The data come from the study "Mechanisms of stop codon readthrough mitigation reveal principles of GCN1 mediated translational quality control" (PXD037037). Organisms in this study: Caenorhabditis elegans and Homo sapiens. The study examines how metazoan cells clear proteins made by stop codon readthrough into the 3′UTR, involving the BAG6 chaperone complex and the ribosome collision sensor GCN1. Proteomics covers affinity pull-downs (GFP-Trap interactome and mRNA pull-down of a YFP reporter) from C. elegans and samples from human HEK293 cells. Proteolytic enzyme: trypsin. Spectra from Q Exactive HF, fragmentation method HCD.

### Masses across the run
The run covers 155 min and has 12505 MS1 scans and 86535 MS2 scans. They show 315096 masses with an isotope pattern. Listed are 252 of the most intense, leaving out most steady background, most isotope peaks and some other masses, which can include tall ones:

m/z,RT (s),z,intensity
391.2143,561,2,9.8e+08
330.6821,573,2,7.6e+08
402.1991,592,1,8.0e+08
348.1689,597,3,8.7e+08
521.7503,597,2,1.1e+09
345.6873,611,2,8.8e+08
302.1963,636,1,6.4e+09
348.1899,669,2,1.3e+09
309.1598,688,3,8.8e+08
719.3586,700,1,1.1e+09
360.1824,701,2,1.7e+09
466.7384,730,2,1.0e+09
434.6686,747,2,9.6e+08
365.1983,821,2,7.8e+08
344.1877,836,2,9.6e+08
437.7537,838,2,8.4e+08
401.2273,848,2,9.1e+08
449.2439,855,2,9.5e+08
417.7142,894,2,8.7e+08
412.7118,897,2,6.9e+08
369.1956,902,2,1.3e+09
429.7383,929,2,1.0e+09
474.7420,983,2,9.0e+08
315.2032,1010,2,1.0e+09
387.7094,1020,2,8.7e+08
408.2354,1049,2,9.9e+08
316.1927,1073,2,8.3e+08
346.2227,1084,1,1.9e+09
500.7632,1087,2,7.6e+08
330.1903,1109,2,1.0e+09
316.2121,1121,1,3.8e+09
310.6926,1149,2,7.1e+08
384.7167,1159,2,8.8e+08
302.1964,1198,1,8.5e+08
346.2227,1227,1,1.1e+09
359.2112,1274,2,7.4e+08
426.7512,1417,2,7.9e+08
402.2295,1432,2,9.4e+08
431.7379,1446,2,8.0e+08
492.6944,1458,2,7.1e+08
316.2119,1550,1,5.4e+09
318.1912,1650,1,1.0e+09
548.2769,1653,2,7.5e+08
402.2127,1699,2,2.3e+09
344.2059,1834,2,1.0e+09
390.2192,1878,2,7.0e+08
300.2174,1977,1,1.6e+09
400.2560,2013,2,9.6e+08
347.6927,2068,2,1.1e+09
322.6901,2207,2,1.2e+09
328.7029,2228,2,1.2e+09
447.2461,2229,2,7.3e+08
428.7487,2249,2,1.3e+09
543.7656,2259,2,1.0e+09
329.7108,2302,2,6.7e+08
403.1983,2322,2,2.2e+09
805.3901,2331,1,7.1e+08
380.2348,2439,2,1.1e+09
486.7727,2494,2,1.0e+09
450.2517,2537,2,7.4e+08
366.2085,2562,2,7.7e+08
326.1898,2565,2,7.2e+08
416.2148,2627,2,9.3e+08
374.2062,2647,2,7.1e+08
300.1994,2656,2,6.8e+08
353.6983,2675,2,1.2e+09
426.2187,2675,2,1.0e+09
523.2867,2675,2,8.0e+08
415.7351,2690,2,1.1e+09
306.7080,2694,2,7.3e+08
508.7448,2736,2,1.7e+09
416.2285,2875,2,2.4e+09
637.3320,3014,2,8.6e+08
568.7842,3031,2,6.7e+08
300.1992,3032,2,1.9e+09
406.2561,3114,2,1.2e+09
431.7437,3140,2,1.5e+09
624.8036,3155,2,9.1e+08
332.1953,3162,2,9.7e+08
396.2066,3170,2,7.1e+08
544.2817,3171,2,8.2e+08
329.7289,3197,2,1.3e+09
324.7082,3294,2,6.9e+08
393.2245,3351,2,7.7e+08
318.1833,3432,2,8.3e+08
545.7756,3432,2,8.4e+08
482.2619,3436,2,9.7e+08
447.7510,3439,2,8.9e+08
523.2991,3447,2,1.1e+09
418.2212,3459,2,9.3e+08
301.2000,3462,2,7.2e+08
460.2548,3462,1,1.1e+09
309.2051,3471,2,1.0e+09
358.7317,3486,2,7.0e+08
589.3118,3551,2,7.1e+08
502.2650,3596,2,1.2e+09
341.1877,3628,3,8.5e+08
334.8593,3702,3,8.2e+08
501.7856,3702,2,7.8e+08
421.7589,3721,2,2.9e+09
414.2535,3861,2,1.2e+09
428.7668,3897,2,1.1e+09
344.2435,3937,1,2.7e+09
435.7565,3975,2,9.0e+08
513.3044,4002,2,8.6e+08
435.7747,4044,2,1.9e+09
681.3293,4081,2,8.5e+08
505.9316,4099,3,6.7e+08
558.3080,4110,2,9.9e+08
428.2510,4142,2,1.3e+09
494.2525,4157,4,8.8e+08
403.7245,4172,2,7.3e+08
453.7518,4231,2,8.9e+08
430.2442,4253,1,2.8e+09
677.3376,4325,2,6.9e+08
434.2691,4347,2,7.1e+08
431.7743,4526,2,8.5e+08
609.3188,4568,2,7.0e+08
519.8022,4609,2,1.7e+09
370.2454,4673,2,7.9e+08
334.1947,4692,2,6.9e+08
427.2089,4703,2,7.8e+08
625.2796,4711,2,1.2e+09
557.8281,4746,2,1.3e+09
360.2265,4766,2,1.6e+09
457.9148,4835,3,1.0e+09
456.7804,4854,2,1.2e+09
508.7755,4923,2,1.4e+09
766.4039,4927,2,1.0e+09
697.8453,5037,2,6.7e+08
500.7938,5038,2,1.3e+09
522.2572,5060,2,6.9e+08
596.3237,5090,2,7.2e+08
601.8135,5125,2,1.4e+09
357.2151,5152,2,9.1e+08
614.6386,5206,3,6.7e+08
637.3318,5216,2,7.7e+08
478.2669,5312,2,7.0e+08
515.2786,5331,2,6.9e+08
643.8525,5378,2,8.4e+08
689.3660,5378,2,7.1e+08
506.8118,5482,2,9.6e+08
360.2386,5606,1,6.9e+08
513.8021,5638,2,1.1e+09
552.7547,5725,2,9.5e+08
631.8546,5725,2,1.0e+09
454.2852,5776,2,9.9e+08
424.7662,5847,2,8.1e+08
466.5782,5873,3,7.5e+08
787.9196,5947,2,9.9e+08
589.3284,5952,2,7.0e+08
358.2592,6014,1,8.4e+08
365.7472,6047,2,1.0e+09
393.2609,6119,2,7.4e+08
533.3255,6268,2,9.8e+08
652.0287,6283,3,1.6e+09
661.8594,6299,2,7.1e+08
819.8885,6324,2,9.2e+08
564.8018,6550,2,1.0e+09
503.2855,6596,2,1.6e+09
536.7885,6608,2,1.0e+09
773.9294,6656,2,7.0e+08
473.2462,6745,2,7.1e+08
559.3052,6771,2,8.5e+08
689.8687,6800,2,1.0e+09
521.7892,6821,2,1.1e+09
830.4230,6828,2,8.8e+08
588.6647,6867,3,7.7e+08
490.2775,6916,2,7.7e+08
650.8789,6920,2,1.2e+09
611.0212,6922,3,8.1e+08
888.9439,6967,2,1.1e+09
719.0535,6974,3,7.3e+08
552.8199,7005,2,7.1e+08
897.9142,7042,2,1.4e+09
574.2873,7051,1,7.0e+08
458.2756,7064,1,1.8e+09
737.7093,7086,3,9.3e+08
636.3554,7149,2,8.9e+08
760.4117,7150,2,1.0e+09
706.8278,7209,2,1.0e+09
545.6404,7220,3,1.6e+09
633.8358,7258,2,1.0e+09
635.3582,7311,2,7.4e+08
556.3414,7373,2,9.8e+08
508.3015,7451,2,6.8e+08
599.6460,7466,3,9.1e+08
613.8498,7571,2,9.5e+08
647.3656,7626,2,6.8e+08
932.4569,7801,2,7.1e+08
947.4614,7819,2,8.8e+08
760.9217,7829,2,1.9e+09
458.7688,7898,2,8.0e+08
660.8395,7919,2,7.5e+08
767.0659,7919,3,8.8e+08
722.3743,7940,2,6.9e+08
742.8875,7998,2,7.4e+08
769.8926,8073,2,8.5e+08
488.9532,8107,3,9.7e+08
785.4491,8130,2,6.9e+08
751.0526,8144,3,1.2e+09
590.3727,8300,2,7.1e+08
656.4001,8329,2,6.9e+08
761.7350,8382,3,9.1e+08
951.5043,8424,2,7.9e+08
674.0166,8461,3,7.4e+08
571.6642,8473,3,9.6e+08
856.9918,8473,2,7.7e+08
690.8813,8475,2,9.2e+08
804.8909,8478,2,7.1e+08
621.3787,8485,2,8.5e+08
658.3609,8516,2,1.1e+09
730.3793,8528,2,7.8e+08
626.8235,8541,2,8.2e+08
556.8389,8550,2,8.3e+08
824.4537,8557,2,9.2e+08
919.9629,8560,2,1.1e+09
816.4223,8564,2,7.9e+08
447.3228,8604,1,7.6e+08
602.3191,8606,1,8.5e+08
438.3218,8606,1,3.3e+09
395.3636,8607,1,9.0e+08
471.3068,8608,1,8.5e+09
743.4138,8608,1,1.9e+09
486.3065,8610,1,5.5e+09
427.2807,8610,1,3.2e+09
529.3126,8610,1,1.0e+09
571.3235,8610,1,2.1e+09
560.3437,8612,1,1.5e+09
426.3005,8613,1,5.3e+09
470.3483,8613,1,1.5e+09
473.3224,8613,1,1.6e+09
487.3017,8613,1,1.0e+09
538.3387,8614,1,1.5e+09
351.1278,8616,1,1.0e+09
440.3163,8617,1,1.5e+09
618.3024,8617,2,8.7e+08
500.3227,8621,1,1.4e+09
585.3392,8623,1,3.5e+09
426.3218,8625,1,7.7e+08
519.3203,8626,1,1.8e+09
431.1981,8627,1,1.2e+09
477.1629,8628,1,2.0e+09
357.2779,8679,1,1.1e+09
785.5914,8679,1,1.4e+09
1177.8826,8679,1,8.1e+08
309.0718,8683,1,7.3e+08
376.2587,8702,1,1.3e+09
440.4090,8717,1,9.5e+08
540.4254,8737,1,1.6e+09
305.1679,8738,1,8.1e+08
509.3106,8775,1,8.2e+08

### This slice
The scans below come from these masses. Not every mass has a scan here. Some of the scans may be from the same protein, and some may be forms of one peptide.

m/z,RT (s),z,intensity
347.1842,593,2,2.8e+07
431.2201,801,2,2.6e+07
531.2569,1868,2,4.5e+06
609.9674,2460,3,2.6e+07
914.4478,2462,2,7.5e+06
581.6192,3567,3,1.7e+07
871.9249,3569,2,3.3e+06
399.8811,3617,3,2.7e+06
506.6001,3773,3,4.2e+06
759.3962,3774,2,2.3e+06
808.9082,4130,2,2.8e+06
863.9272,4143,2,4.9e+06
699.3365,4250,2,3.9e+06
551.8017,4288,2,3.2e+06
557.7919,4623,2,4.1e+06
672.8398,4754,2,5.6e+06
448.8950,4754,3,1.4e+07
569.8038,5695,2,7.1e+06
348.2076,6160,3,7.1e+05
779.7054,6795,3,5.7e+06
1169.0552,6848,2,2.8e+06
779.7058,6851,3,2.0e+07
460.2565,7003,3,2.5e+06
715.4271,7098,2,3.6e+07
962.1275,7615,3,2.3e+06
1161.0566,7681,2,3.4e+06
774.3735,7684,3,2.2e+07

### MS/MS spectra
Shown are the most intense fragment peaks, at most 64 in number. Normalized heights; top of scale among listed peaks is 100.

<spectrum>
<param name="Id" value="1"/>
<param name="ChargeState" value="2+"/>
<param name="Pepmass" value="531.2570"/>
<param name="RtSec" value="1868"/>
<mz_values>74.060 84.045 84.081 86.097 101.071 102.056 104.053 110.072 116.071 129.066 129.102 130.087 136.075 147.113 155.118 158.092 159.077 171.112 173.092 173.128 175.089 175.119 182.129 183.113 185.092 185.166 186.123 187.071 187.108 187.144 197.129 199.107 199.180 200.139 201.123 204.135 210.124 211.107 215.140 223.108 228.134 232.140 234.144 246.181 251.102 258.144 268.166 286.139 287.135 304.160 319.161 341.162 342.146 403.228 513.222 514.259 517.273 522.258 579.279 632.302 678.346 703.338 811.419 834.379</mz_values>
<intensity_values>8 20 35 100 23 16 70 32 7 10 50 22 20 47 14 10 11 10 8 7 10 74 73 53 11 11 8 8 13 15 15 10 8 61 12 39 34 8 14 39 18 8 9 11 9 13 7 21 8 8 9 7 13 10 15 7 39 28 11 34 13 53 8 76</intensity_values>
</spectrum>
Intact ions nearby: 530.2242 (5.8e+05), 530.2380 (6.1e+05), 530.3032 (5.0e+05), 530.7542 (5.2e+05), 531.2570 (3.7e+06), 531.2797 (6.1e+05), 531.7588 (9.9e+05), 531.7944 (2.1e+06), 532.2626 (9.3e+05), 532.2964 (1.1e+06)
Best candidate: QVMADNVER, probability 99%
Fragment assignments: 84.045 imm(E-18), 101.071 a1, 102.056 imm(E), 104.053 imm(M), 158.092 y1-17, 175.119 y1, 200.139 a2, 210.124 b2-18, 211.107 b2-17, 228.134 b2, 287.135 y2-17, 304.160 y2, 341.162 b3-18, 342.146 b3-17, 403.228 y3, 517.273 y4, 632.302 y5, 703.338 y6, 834.379 y7

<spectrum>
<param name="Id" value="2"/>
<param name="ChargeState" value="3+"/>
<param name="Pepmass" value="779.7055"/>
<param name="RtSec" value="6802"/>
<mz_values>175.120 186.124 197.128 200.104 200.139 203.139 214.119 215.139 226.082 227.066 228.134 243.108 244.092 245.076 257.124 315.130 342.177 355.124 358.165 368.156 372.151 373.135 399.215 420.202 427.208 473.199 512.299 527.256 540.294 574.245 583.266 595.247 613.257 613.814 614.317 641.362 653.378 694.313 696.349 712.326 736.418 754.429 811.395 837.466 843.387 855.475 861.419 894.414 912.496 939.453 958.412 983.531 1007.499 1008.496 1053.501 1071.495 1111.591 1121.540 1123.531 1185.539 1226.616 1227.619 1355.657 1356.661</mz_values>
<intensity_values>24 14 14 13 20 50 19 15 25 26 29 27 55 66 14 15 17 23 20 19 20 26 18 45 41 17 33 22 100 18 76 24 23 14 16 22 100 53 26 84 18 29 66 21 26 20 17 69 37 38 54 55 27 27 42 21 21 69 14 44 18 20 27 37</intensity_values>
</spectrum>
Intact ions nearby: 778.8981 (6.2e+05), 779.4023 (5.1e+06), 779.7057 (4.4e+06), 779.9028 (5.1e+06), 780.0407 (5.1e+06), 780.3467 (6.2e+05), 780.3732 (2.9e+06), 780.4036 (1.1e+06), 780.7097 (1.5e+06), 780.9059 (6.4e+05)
Best candidate: TEHGSTVVQNVNIDM(ox)IYGGMR, probability 99%
Fragment assignments: 175.120 y1, 342.177 int. VQN, 368.156 b3, 420.202 y4, 527.256 b10^2, 583.266 y5, 595.247 b6-18, 613.257 b6, 694.313 b7-18, 696.349 y6, 712.326 b7, 811.395 b8, 843.387 y7, 894.414 y8-64, 939.453 b9, 958.412 y8, 1007.499 y9-64, 1008.496 y9-64+i, 1053.501 b10, 1071.495 y9, 1121.540 y10-64, 1185.539 y10

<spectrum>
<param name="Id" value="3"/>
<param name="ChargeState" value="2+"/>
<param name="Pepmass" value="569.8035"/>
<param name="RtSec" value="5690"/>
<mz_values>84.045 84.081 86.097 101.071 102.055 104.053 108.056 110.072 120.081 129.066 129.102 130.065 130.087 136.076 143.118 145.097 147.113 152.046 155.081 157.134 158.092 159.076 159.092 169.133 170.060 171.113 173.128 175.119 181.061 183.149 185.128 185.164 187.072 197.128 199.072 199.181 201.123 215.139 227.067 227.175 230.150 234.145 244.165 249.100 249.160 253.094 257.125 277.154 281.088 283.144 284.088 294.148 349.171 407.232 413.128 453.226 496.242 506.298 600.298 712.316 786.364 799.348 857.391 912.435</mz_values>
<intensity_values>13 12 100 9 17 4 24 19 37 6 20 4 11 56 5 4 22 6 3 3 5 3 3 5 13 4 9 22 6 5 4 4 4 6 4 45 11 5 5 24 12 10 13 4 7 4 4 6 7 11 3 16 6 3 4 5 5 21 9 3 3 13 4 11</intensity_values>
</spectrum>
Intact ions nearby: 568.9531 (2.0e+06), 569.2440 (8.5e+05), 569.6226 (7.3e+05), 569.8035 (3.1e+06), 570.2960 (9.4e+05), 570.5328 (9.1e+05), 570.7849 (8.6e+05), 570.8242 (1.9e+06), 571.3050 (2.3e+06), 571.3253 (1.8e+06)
Best candidate: LLISSEFDSK, probability 99%
Fragment assignments: 84.045 imm(E-18), 84.081 imm(K-17), 86.097 imm(L/I), 102.055 imm(E), 120.081 imm(F), 129.102 y1-18, 130.087 y1-17, 147.113 y1, 199.181 a2, 227.175 b2, 234.145 y2, 349.171 y3, 496.242 y4, 712.316 y6, 799.348 y7, 912.435 y8

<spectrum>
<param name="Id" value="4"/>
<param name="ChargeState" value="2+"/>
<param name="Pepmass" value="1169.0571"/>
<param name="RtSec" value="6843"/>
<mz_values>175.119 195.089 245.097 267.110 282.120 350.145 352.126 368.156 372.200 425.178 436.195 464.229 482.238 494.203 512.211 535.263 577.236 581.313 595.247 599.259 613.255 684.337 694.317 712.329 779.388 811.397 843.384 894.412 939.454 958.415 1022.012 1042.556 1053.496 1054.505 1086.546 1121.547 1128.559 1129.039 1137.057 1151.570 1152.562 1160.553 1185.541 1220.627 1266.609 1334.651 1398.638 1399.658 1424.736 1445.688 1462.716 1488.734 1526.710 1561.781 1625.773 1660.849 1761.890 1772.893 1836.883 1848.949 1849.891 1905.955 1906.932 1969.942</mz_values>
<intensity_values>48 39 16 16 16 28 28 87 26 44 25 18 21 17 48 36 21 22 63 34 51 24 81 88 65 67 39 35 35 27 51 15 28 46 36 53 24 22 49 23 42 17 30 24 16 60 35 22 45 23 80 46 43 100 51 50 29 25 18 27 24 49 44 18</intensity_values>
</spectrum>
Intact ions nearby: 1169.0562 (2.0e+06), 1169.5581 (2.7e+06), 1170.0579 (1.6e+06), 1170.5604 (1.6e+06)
The same neutral mass as scan 2, in a different charge state. A modification may sit on another residue here, which would move the fragments between the two sites. Recurring here: that scan's b7, b8, b9, b10, y1, y7, y8 and y10.
Best candidate: TEHGSTVVQNVNIDMIYGGM(ox)R, probability 99%
Fragment assignments: 175.119 y1, 195.089 int. HG, 267.110 int. EH, 282.120 int. HGS, 350.145 b3-18, 368.156 b3, 372.200 y4-64, 425.178 b4, 436.195 y4, 494.203 b5-18, 512.211 b5, 535.263 y5-64, 595.247 b6-18, 599.259 y5, 613.255 b6, 694.317 b7-18, 712.329 b7, 779.388 y7-64, 811.397 b8, 843.384 y7, 894.412 y8-64, 939.454 b9, 958.415 y8, 1053.496 b10, 1121.547 y10-64, 1137.057 precursor-64^2, 1152.562 b11, 1160.553 precursor-17^2, 1185.541 y10, 1266.609 b12, 1334.651 y12-64, 1398.638 y12, 1462.716 y13-64, 1526.710 y13, 1561.781 y14-64, 1625.773 b15, 1660.849 y15-64, 1761.890 y16-64, 1905.955 y18-64, 1969.942 y18

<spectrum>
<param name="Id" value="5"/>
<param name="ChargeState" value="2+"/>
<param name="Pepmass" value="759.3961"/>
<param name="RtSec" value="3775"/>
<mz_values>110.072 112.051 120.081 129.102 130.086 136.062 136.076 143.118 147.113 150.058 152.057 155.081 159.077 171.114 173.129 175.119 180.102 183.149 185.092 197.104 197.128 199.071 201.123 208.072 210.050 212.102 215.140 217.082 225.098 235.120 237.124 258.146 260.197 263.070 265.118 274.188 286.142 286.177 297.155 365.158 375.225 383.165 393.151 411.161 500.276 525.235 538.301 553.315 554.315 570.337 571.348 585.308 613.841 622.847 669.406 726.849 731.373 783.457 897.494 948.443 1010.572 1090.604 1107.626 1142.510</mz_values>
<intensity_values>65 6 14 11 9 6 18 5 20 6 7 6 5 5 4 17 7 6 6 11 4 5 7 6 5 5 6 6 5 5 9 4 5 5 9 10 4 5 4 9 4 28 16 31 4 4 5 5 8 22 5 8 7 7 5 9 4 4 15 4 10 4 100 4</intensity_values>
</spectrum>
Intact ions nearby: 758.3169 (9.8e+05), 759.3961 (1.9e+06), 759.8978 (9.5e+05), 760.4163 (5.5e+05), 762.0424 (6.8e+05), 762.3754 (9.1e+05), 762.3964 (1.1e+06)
Best candidate: DASHPLNNVPAGAVR, probability 99%
Fragment assignments: 110.072 imm(H), 143.118 int. AV-28, 159.077 a2, 171.114 int. AV, 175.119 y1, 197.104 int. SH-28, 197.128 int. VP, 225.098 int. SH, 235.120 int. HP, 274.188 y2, 297.155 int. PAGA, 383.165 a4, 393.151 b4-18, 411.161 b4, 538.301 int. PLNNV, 553.315 y6-17, 554.315 y11^2, 570.337 y6, 622.847 y12^2, 669.406 y7, 783.457 y8, 897.494 y9, 948.443 b9, 1010.572 y10, 1090.604 y11-17, 1107.626 y11

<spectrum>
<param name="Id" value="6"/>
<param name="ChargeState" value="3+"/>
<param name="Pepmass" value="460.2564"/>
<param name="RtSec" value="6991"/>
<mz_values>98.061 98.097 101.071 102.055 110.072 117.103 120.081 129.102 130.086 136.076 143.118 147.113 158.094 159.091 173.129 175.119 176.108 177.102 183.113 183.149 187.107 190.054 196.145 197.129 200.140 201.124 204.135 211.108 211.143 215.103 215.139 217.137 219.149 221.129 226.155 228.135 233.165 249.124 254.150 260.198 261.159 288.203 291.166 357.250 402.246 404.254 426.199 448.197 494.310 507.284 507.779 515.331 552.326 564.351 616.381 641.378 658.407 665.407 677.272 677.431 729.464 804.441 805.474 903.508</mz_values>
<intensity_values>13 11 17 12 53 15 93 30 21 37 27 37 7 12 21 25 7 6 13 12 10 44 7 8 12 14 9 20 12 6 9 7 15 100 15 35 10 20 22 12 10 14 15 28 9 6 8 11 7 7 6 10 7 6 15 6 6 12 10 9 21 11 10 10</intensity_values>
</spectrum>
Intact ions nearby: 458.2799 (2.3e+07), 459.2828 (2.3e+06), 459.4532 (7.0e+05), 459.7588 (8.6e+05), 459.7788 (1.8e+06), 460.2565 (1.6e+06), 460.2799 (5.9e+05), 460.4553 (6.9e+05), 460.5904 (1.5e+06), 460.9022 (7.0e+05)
Best candidate: TFVQVYFHPLK, probability 99%
Fragment assignments: 101.071 imm(Q), 110.072 imm(H), 120.081 imm(F), 129.102 y1-18, 130.086 y1-17, 136.076 imm(Y), 147.113 y1, 221.129 a2, 249.124 b2, 260.198 y2, 357.250 y3, 448.197 int. YFH, 494.310 y4, 507.779 y8-17^2, 641.378 y5, 804.441 y6, 903.508 y7

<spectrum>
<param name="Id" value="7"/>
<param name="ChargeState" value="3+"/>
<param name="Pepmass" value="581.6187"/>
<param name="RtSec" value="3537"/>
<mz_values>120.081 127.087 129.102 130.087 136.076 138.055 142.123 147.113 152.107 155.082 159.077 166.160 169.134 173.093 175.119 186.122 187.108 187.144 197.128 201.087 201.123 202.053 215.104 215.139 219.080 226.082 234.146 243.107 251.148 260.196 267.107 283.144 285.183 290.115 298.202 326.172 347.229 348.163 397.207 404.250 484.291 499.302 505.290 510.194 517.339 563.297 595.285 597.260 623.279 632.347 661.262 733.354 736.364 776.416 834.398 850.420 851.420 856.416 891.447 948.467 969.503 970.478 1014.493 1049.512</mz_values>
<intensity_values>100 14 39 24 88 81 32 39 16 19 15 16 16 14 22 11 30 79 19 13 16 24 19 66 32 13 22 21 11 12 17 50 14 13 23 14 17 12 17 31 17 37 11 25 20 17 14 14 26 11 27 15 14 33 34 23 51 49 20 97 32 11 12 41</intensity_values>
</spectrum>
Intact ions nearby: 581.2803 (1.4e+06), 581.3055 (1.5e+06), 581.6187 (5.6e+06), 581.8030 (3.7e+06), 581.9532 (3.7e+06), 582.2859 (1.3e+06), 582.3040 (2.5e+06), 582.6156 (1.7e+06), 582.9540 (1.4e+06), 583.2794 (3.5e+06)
Best candidate: AM(ox)AENQLINEEHISK, probability 99%
Fragment assignments: 129.102 y1-18, 130.087 y1-17, 147.113 y1, 155.082 b2-64, 219.080 b2, 234.146 y2, 290.115 b3, 347.229 y3, 484.291 y4, 597.260 b6-64, 661.262 b6, 856.416 y7, 969.503 y8
Looks chimeric with: LTGDGSDIGSLK [z=2] - 215.139 b2, 260.196 y2, 404.250 y4, 517.339 y5, 776.416 y8, 891.447 y9, 948.467 y10, 1049.512 y11

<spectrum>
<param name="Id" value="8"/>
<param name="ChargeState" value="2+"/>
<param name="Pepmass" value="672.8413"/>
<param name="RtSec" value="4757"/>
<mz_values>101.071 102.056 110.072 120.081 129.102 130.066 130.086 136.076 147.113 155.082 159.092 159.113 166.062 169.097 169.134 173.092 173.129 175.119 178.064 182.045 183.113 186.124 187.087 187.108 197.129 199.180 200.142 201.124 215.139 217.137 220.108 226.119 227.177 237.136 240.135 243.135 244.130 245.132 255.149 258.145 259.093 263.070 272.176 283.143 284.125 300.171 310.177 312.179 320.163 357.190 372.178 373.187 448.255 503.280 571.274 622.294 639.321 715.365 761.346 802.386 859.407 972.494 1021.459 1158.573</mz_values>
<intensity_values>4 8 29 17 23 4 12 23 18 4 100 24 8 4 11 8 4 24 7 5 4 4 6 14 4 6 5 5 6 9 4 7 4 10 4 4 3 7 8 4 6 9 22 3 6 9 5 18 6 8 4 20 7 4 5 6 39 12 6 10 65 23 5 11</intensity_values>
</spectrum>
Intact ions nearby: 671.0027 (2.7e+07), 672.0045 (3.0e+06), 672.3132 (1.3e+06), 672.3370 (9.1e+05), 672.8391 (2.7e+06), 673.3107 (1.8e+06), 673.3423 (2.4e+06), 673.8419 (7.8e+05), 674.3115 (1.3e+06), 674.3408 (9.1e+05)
Best candidate: SVWLGYPTEHR, probability 99%
Fragment assignments: 102.056 imm(E), 110.072 imm(H), 136.076 imm(Y), 159.092 imm(W), 159.113 a2, 169.097 b2-18, 175.119 y1, 187.108 b2, 272.176 int. WL-28, 300.171 int. WL, 312.179 y2, 320.163 y5^2, 357.190 int. WLG, 373.187 b3, 571.274 y9-17^2, 622.294 y5-17, 639.321 y5, 802.386 y6, 859.407 y7, 972.494 y8, 1158.573 y9

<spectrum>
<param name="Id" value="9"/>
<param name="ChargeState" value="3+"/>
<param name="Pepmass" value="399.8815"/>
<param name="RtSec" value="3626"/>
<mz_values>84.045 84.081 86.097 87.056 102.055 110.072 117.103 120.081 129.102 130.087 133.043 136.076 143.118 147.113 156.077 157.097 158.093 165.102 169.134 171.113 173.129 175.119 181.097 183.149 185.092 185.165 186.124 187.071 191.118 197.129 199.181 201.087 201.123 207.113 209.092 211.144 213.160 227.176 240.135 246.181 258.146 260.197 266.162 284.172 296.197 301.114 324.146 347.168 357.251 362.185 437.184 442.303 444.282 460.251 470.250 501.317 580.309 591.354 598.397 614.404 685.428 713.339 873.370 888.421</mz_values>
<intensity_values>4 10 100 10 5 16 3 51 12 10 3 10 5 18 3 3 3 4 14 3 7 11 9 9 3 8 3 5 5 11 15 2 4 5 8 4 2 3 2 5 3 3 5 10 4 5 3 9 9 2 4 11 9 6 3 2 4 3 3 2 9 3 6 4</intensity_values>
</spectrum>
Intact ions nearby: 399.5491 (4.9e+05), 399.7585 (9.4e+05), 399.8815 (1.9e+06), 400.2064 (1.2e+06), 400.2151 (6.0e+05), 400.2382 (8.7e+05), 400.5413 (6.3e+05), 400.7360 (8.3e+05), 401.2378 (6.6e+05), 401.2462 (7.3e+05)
Best candidate: LPVAEEFQHK, probability 45% or SIHSNQSSPIK, probability 25%
The fragments do not clearly separate these candidates.
Fragment assignments (top candidate): 84.045 imm(E-18), 84.081 imm(K-17), 86.097 imm(L/I), 102.055 imm(E), 110.072 imm(H), 120.081 imm(F), 129.102 y1-18, 130.087 y1-17, 143.118 int. VA-28, 147.113 y1, 169.134 int. PV-28, 171.113 int. VA, 183.149 a2, 197.129 int. PV, 201.087 int. AE, 211.144 b2, 266.162 y2-18, 284.172 y2, 362.185 y9^3, 888.421 y7

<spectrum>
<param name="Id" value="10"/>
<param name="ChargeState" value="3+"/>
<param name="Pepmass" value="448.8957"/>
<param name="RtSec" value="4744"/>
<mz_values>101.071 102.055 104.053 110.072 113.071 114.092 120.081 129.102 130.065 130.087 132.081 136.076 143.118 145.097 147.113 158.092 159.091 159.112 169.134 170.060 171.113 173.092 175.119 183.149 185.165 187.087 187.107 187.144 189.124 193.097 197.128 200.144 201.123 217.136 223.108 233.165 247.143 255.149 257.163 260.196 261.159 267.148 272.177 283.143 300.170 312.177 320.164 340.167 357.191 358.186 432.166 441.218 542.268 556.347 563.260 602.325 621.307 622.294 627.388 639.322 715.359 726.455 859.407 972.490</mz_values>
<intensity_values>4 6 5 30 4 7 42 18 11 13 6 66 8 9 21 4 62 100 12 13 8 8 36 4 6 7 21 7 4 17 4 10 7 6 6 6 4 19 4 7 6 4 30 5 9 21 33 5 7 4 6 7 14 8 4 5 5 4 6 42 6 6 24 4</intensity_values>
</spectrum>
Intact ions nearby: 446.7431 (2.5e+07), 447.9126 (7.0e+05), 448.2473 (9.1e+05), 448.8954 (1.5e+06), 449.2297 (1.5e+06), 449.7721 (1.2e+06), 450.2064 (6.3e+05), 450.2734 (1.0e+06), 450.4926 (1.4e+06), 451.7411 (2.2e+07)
Same neutral mass as scan 8, at another charge and at about the same time. Recurring here: that scan's b2, y1, y2, y5, y5^2, y7 and y8.
Best candidate: SVWLGYPTEHR, probability 99%
Fragment assignments: 102.055 imm(E), 110.072 imm(H), 136.076 imm(Y), 143.118 int. LG-28, 158.092 y1-17, 159.091 imm(W), 159.112 a2, 171.113 int. LG, 175.119 y1, 187.107 b2, 272.177 int. WL-28, 300.170 int. WL, 312.177 y2, 320.164 y5^2, 357.191 int. WLG, 441.218 y3, 542.268 y4, 621.307 y5-18, 622.294 y5-17, 639.322 y5, 859.407 y7, 972.490 y8

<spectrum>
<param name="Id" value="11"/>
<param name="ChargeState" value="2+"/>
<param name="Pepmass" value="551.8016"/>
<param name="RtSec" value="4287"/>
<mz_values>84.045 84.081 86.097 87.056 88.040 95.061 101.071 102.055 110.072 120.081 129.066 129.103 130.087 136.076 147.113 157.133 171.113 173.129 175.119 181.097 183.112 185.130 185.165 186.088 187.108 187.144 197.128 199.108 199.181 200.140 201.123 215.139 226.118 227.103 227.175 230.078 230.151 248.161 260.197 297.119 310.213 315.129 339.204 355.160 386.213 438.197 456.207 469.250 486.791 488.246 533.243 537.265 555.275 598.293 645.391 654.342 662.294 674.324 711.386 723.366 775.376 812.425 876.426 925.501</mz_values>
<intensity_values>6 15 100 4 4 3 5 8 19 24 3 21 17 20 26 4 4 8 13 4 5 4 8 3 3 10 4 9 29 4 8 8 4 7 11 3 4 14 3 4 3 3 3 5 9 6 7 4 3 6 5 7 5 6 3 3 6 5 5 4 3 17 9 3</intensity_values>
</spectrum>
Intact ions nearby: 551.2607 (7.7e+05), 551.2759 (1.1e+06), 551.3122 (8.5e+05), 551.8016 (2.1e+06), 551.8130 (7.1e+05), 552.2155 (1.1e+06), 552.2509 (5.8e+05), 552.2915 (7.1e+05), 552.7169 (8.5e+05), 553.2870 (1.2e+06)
Best candidate: ILTLEM(ox)PNR, probability 99%
Fragment assignments: 84.045 imm(E-18), 86.097 imm(L/I), 87.056 imm(N), 102.055 imm(E), 175.119 y1, 199.181 a2, 227.175 b2, 310.213 b3-18, 386.213 y3, 469.250 y4-64, 598.293 y5-64, 662.294 y5, 775.376 y6, 812.425 y7-64, 876.426 y7

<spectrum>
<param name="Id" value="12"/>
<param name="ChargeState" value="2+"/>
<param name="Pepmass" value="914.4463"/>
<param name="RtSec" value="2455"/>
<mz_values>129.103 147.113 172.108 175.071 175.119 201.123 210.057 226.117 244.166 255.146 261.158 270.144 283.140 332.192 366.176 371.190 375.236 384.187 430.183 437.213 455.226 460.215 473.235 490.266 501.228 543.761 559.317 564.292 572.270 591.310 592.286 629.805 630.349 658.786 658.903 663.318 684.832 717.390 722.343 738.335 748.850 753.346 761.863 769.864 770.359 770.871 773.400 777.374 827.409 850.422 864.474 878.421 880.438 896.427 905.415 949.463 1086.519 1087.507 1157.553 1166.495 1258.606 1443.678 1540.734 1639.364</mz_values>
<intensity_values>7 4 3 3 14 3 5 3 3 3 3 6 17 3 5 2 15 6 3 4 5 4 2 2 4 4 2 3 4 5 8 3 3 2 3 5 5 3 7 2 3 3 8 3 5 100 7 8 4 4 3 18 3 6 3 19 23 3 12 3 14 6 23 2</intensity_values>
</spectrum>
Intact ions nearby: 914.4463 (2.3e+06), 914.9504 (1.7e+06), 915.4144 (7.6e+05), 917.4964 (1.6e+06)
Best candidate: SSIPGQTAHATGETDTVR, probability 99%
Fragment assignments: 175.071 b2, 175.119 y1, 201.123 int. SI, 270.144 b3-18, 283.140 int. PGQ, 375.236 y3, 384.187 int. PGQT, 455.226 int. PGQTA, 473.235 y4-17, 490.266 y4, 543.761 y10^2, 591.310 y5, 592.286 int. PGQTAH, 629.805 y12^2, 684.832 y13-18^2, 722.343 y14^2, 761.863 y15-18^2, 770.871 y15^2, 777.374 y7, 827.409 y16^2, 878.421 y8, 949.463 y9, 1086.519 y10, 1157.553 y11, 1258.606 y12, 1443.678 y14, 1540.734 y15

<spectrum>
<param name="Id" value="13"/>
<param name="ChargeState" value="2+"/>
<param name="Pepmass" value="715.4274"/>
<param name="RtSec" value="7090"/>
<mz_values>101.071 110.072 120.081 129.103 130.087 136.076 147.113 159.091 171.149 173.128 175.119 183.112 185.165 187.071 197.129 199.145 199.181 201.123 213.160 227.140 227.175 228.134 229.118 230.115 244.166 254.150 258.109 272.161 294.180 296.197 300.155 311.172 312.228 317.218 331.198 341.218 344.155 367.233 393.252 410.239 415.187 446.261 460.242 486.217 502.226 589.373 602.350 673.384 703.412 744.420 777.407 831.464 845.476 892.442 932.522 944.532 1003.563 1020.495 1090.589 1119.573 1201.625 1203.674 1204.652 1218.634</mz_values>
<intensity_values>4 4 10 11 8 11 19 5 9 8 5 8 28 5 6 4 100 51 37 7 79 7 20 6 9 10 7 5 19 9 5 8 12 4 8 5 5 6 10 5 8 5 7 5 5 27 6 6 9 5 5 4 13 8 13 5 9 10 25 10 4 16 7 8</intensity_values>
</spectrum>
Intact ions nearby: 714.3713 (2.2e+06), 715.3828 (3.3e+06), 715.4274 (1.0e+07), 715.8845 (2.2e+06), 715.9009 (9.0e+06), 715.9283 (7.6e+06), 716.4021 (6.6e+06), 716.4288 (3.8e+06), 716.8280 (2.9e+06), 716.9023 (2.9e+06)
Best candidate: IIISATQNPVVFK, probability 99%
Fragment assignments: 101.071 imm(Q), 120.081 imm(F), 129.103 y1-18, 130.087 y1-17, 147.113 y1, 171.149 int. VV-28, 173.128 int. IS-28, 183.112 int. IS-18, 197.129 int. PV, 199.145 int. VV, 199.181 a2, 201.123 int. IS, 227.175 b2, 230.115 int. TQ, 254.150 int. ISA-18, 272.161 int. ISA, 294.180 y2, 296.197 int. PVV, 311.172 int. NPV, 344.155 int. TQN, 393.252 y3, 410.239 int. NPVV, 589.373 y5, 602.350 y11^2, 703.412 y6, 831.464 y7, 932.522 y8, 1003.563 y9, 1090.589 y10, 1203.674 y11

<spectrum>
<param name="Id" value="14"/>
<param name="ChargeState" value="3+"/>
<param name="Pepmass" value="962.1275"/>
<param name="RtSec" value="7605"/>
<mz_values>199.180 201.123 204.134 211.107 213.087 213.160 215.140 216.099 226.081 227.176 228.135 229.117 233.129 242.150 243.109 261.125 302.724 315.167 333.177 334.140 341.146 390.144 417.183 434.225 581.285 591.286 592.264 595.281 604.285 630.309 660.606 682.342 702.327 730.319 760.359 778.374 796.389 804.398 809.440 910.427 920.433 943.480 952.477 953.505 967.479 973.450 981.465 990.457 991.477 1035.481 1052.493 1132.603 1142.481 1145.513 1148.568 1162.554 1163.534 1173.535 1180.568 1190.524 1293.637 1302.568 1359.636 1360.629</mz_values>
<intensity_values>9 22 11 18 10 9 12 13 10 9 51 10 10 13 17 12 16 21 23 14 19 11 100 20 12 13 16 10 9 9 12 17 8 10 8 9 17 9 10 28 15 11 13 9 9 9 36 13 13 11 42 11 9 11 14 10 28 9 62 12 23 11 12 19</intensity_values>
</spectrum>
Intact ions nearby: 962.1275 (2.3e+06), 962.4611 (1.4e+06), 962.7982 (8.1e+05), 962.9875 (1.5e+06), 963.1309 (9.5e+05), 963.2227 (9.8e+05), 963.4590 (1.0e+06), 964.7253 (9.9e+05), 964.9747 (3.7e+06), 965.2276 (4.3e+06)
Best candidate: VQSSLDTQETLM(ox)NQIQAANNTFTGEK, probability 99%
Fragment assignments: 201.123 int. SL, 211.107 b2-17, 215.140 int. TL, 216.099 int. QS, 228.135 b2, 229.117 int. LD, 242.150 int. QI, 243.109 int. NQ, 261.125 int. LM(ox), 315.167 b3, 333.177 y3, 390.144 int. M(ox)NQ, 434.225 y4, 630.309 b6, 682.342 y6, 778.374 y7-18, 796.389 y7, 910.427 y8, 981.465 y9, 1035.481 y10-17, 1052.493 y10, 1162.554 y11-18, 1163.534 y11-17, 1180.568 y11, 1293.637 y12

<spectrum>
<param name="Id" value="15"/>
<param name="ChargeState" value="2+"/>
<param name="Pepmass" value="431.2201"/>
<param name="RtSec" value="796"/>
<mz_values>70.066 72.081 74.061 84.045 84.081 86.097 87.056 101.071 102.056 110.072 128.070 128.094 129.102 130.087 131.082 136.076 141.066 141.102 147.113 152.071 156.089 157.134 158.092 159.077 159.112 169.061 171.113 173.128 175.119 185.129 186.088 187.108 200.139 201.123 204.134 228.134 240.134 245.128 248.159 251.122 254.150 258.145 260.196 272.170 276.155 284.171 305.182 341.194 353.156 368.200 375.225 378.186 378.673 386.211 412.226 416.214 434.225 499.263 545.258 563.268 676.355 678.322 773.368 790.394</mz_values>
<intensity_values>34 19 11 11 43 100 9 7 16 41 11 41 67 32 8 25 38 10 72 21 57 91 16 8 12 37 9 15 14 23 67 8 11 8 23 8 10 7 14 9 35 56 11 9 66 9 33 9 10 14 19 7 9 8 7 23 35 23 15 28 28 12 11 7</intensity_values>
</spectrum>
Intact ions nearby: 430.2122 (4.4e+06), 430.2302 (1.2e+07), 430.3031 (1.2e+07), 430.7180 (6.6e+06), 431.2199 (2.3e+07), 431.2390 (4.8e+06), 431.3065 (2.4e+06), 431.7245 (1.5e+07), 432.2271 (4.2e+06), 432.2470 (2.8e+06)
Best candidate: ANLEEGTK, probability 99%
Fragment assignments: 74.061 imm(T), 84.045 imm(E-18), 84.081 imm(K-17), 86.097 imm(L/I), 87.056 imm(N), 102.056 imm(E), 129.102 y1-18, 130.087 y1-17, 147.113 y1, 158.092 a2, 169.061 b2-17, 186.088 b2, 248.159 y2, 305.182 y3, 416.214 y4-18, 434.225 y4, 545.258 y5-18, 563.268 y5, 676.355 y6, 773.368 y7-17, 790.394 y7

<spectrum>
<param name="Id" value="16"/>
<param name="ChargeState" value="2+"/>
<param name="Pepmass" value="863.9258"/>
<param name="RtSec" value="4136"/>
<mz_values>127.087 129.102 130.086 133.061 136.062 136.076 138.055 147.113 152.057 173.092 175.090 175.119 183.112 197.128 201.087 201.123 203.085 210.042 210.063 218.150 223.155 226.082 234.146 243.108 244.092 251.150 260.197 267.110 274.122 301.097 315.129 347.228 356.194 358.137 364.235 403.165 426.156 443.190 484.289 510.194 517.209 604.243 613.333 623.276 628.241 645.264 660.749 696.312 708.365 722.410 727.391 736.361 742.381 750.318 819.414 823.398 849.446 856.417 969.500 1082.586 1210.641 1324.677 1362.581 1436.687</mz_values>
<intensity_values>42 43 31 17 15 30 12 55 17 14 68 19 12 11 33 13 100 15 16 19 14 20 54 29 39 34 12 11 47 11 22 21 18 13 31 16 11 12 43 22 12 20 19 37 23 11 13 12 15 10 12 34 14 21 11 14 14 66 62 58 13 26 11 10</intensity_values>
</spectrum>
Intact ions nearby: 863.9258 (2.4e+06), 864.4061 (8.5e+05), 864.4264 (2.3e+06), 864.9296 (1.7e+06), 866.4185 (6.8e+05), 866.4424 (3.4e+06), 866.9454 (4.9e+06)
Compared with scan 7, the neutral mass is about 16.00 Da lighter. Recurring here: that scan's y1, y2, y3, y4, y7 and y8. Moved by the same mass: scan 7's b2 to 203.085, b3 to 274.122, b6 to 645.264.
Best candidate: AMAENQLINEEHISK, probability 99%
Fragment assignments: 129.102 y1-18, 130.086 y1-17, 147.113 y1, 173.092 int. AE-28, 175.090 a2, 183.112 int. IS-18, 201.087 int. AE, 201.123 int. IS, 203.085 b2, 223.155 int. HI-28, 226.082 int. EN-18, 234.146 y2, 243.108 int. NQ, 244.092 int. EN, 251.150 int. HI, 267.110 int. EH, 274.122 b3, 315.129 int. AEN, 347.228 y3, 356.194 int. NQL, 403.165 b4, 443.190 int. AENQ, 484.289 y4, 510.194 int. NEEH, 517.209 b5, 613.333 y5, 628.241 b6-17, 645.264 b6, 742.381 y6, 856.417 y7, 969.500 y8, 1082.586 y9, 1210.641 y10, 1324.677 y11, 1436.687 y12-17

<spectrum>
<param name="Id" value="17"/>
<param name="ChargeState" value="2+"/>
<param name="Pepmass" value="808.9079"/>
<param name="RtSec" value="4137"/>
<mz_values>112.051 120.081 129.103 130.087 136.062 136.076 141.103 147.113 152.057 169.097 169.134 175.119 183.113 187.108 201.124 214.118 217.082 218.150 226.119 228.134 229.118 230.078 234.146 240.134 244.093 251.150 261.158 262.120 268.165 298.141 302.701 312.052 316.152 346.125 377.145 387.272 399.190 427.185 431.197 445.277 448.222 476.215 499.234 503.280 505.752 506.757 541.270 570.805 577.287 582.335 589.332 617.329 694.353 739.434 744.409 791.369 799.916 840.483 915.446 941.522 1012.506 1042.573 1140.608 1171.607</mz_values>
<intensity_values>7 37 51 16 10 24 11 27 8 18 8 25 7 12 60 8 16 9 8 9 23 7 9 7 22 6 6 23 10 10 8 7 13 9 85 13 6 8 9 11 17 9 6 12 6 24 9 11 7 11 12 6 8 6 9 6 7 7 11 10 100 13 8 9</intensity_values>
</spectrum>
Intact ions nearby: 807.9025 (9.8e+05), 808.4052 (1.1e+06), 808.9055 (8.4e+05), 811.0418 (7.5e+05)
Best candidate: FNDVKPPNDSDVIR picked at isotope +1, probability 99%
Fragment assignments: 120.081 imm(F), 175.119 y1, 262.120 b2, 377.145 b3, 387.272 y3, 448.222 b8-17^2, 476.215 b4, 506.757 y9^2, 570.805 y10^2, 589.332 y5, 915.446 y8, 1012.506 y9, 1140.608 y10

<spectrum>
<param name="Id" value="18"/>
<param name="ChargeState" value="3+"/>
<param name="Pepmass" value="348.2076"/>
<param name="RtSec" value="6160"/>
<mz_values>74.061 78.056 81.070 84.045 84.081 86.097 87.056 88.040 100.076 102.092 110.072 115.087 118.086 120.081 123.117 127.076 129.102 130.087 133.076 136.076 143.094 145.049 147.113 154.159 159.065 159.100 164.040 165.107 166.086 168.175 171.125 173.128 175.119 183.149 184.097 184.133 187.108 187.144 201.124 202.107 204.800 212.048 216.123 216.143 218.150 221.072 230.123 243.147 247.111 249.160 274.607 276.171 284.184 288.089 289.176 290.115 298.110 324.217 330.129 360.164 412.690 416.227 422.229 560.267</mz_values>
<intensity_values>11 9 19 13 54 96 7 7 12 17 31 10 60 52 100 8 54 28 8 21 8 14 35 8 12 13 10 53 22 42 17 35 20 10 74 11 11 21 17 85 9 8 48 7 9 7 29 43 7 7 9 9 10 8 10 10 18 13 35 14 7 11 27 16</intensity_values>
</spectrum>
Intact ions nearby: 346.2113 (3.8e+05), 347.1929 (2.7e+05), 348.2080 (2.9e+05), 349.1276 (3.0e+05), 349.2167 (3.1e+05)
Best candidate: unassigned

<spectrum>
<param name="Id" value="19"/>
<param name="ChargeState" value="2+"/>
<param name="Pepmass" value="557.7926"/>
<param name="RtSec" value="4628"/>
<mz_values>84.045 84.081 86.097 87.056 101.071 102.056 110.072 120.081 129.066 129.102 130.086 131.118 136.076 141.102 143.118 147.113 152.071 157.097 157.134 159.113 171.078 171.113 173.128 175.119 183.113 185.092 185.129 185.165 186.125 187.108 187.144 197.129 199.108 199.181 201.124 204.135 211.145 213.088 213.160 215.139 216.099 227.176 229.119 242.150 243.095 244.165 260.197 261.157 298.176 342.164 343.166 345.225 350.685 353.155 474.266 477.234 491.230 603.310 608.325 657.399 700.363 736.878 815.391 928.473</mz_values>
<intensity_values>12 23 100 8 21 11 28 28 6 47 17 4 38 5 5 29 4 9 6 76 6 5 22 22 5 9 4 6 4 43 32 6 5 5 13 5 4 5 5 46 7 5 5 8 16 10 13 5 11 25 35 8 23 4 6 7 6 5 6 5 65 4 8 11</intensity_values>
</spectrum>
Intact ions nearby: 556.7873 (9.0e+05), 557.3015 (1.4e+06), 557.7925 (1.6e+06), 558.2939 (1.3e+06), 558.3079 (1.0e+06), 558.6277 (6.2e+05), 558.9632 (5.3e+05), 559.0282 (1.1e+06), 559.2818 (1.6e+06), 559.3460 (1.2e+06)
Best candidate: SVLDPEEGIR, probability 99%
Fragment assignments: 84.045 imm(E-18), 86.097 imm(L/I), 102.056 imm(E), 159.113 a2, 175.119 y1, 187.108 b2, 345.225 y3, 350.685 y6^2, 474.266 y4, 603.310 y5, 700.363 y6, 815.391 y7, 928.473 y8

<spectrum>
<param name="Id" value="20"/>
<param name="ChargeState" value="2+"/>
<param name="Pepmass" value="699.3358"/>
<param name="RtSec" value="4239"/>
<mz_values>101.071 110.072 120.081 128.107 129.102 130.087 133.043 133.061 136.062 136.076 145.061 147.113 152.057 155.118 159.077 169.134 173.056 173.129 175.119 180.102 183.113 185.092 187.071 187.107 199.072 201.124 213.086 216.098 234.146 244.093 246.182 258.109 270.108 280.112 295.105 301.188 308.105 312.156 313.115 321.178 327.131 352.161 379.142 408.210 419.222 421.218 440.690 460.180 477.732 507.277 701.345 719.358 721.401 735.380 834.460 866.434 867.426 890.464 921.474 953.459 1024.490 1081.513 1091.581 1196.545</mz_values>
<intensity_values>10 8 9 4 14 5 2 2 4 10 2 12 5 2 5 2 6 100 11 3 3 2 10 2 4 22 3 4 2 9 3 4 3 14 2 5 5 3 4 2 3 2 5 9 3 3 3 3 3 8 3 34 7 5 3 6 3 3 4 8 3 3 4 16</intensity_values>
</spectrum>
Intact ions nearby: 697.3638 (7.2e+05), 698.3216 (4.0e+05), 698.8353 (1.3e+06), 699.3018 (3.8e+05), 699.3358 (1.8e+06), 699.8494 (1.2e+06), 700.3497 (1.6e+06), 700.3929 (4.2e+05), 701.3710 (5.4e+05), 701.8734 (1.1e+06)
Best candidate: DAADSSFTAINTGK, probability 35% or TVNEPWTMGFSK picked at isotope +1, probability 15%
The fragments do not clearly separate these candidates.
Fragment assignments (top candidate): 120.081 imm(F), 129.102 y1-18, 130.087 y1-17, 147.113 y1, 159.077 a2, 187.071 b2, 187.107 y2-17, 258.109 b3, 419.222 y4, 921.474 y9-17
Looks chimeric with: C(cam)FAGEIPVHSPGK [z=2] - 301.188 y3, 308.105 b2, 379.142 b3, 721.401 y7, 1091.581 y11

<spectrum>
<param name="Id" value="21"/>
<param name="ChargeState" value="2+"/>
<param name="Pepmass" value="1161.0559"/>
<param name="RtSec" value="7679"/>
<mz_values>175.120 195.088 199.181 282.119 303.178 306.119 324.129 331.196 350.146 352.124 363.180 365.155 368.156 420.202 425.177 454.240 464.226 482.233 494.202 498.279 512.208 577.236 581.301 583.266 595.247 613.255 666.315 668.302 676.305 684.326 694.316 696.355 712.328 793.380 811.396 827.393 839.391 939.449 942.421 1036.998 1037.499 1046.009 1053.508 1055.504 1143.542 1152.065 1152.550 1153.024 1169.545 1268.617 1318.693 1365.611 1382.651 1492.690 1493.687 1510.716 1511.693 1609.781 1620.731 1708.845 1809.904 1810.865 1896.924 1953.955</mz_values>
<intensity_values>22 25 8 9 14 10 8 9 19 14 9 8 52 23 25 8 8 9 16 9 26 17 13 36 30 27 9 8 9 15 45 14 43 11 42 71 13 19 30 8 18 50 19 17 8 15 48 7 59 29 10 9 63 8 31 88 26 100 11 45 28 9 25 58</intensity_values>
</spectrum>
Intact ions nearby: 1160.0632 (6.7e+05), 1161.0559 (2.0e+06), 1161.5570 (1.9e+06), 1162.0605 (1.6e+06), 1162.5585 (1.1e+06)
Compared with scan 2, the neutral mass is about 16.00 Da lighter. The peaks in common include scan 2's b7, b8, b9, b10, y1, y4, y5 and y6. Shifted by that mass: scan 2's y7 to 827.393, y8 to 942.421, y9 to 1055.504, y10 to 1169.545.
Best candidate: TEHGSTVVQNVNIDMIYGGMR, probability 99%
Fragment assignments: 175.120 y1, 195.088 int. HG, 282.119 int. HGS, 306.119 int. EHG-18, 324.129 int. EHG, 350.146 b3-18, 363.180 y3, 368.156 b3, 420.202 y4, 425.177 b4, 494.202 b5-18, 512.208 b5, 583.266 y5, 595.247 b6-18, 613.255 b6, 684.326 a7, 694.316 b7-18, 696.355 y6, 712.328 b7, 793.380 b8-18, 811.396 b8, 827.393 y7, 939.449 b9, 942.421 y8, 1036.998 y19-18^2, 1037.499 y9-18, 1046.009 y19^2, 1053.508 b10, 1055.504 y9, 1152.065 precursor-18^2, 1152.550 b11, 1169.545 y10, 1268.617 y11, 1365.611 y12-17, 1382.651 y12, 1492.690 y13-18, 1493.687 y13-17, 1510.716 y13, 1609.781 y14, 1708.845 y15, 1809.904 y16, 1896.924 y17, 1953.955 y18

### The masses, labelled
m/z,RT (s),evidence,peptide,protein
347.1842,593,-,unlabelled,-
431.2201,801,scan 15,ANLEEGTK,alx-1
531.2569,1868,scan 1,QVMADNVER,vamp-7
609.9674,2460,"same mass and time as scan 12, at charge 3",SSIPGQTAHATGETDTVR,alx-1
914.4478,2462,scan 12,SSIPGQTAHATGETDTVR,alx-1
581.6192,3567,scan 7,AM(ox)AENQLINEEHISK,alx-1
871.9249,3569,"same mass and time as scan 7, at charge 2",AM(ox)AENQLINEEHISK,alx-1
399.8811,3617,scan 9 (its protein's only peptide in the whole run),LPVAEEFQHK (only a guess),"sta-2, if the peptide is right (rests on one peptide)"
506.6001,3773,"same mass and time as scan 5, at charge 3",DASHPLNNVPAGAVR,eif-2A
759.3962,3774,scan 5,DASHPLNNVPAGAVR,eif-2A
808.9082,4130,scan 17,FNDVKPPNDSDVIR picked at isotope +1,vamp-7
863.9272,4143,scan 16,AMAENQLINEEHISK,alx-1
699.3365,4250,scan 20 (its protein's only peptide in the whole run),DAADSSFTAINTGK (only a guess),"sop-3, if the peptide is right (rests on one peptide)"
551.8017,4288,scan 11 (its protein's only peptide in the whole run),ILTLEM(ox)PNR,hpo-8 (rests on one peptide)
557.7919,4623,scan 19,SVLDPEEGIR,cts-1
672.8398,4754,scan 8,SVWLGYPTEHR,tram-1
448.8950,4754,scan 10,SVWLGYPTEHR,tram-1
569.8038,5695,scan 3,LLISSEFDSK,scp-1
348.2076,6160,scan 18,unlabelled,-
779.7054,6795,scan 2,TEHGSTVVQNVNIDM(ox)IYGGMR,cts-1
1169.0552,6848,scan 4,TEHGSTVVQNVNIDMIYGGM(ox)R,cts-1
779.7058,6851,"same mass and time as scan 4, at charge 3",TEHGSTVVQNVNIDMIYGGM(ox)R,cts-1
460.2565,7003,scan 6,TFVQVYFHPLK,scp-1
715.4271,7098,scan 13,IIISATQNPVVFK,alx-1
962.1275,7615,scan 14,VQSSLDTQETLM(ox)NQIQAANNTFTGEK,alx-1
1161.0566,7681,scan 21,TEHGSTVVQNVNIDMIYGGMR,cts-1
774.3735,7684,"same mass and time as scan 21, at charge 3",TEHGSTVVQNVNIDMIYGGMR,cts-1

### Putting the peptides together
- Scans 1 and 17: 2 peptides of V-SNARE coiled-coil homology domain-containing protein (vamp-7, Q95XH1). These scans cover residues 36-49 and 184-192 of its 261 residues.
- Scans 2, 4, 19 and 21: 2 peptides of Probable citrate synthase, mitochondrial (cts-1, P34575). These scans cover residues 55-75 and 85-94 of its 468 residues.
- Scans 3 and 6: 2 peptides of Sterol regulatory element-binding protein cleavage-activating protein (scp-1, Q18968). These scans cover residues 257-267 and 499-508 of its 1087 residues.
- Scans 7, 12, 13, 14, 15 and 16: 5 peptides of Apoptosis-linked gene 2-interacting protein X 1 (alx-1, P34552). These scans cover residues 84-96, 539-556, 593-607, 621-646 and 674-681 of its 882 residues.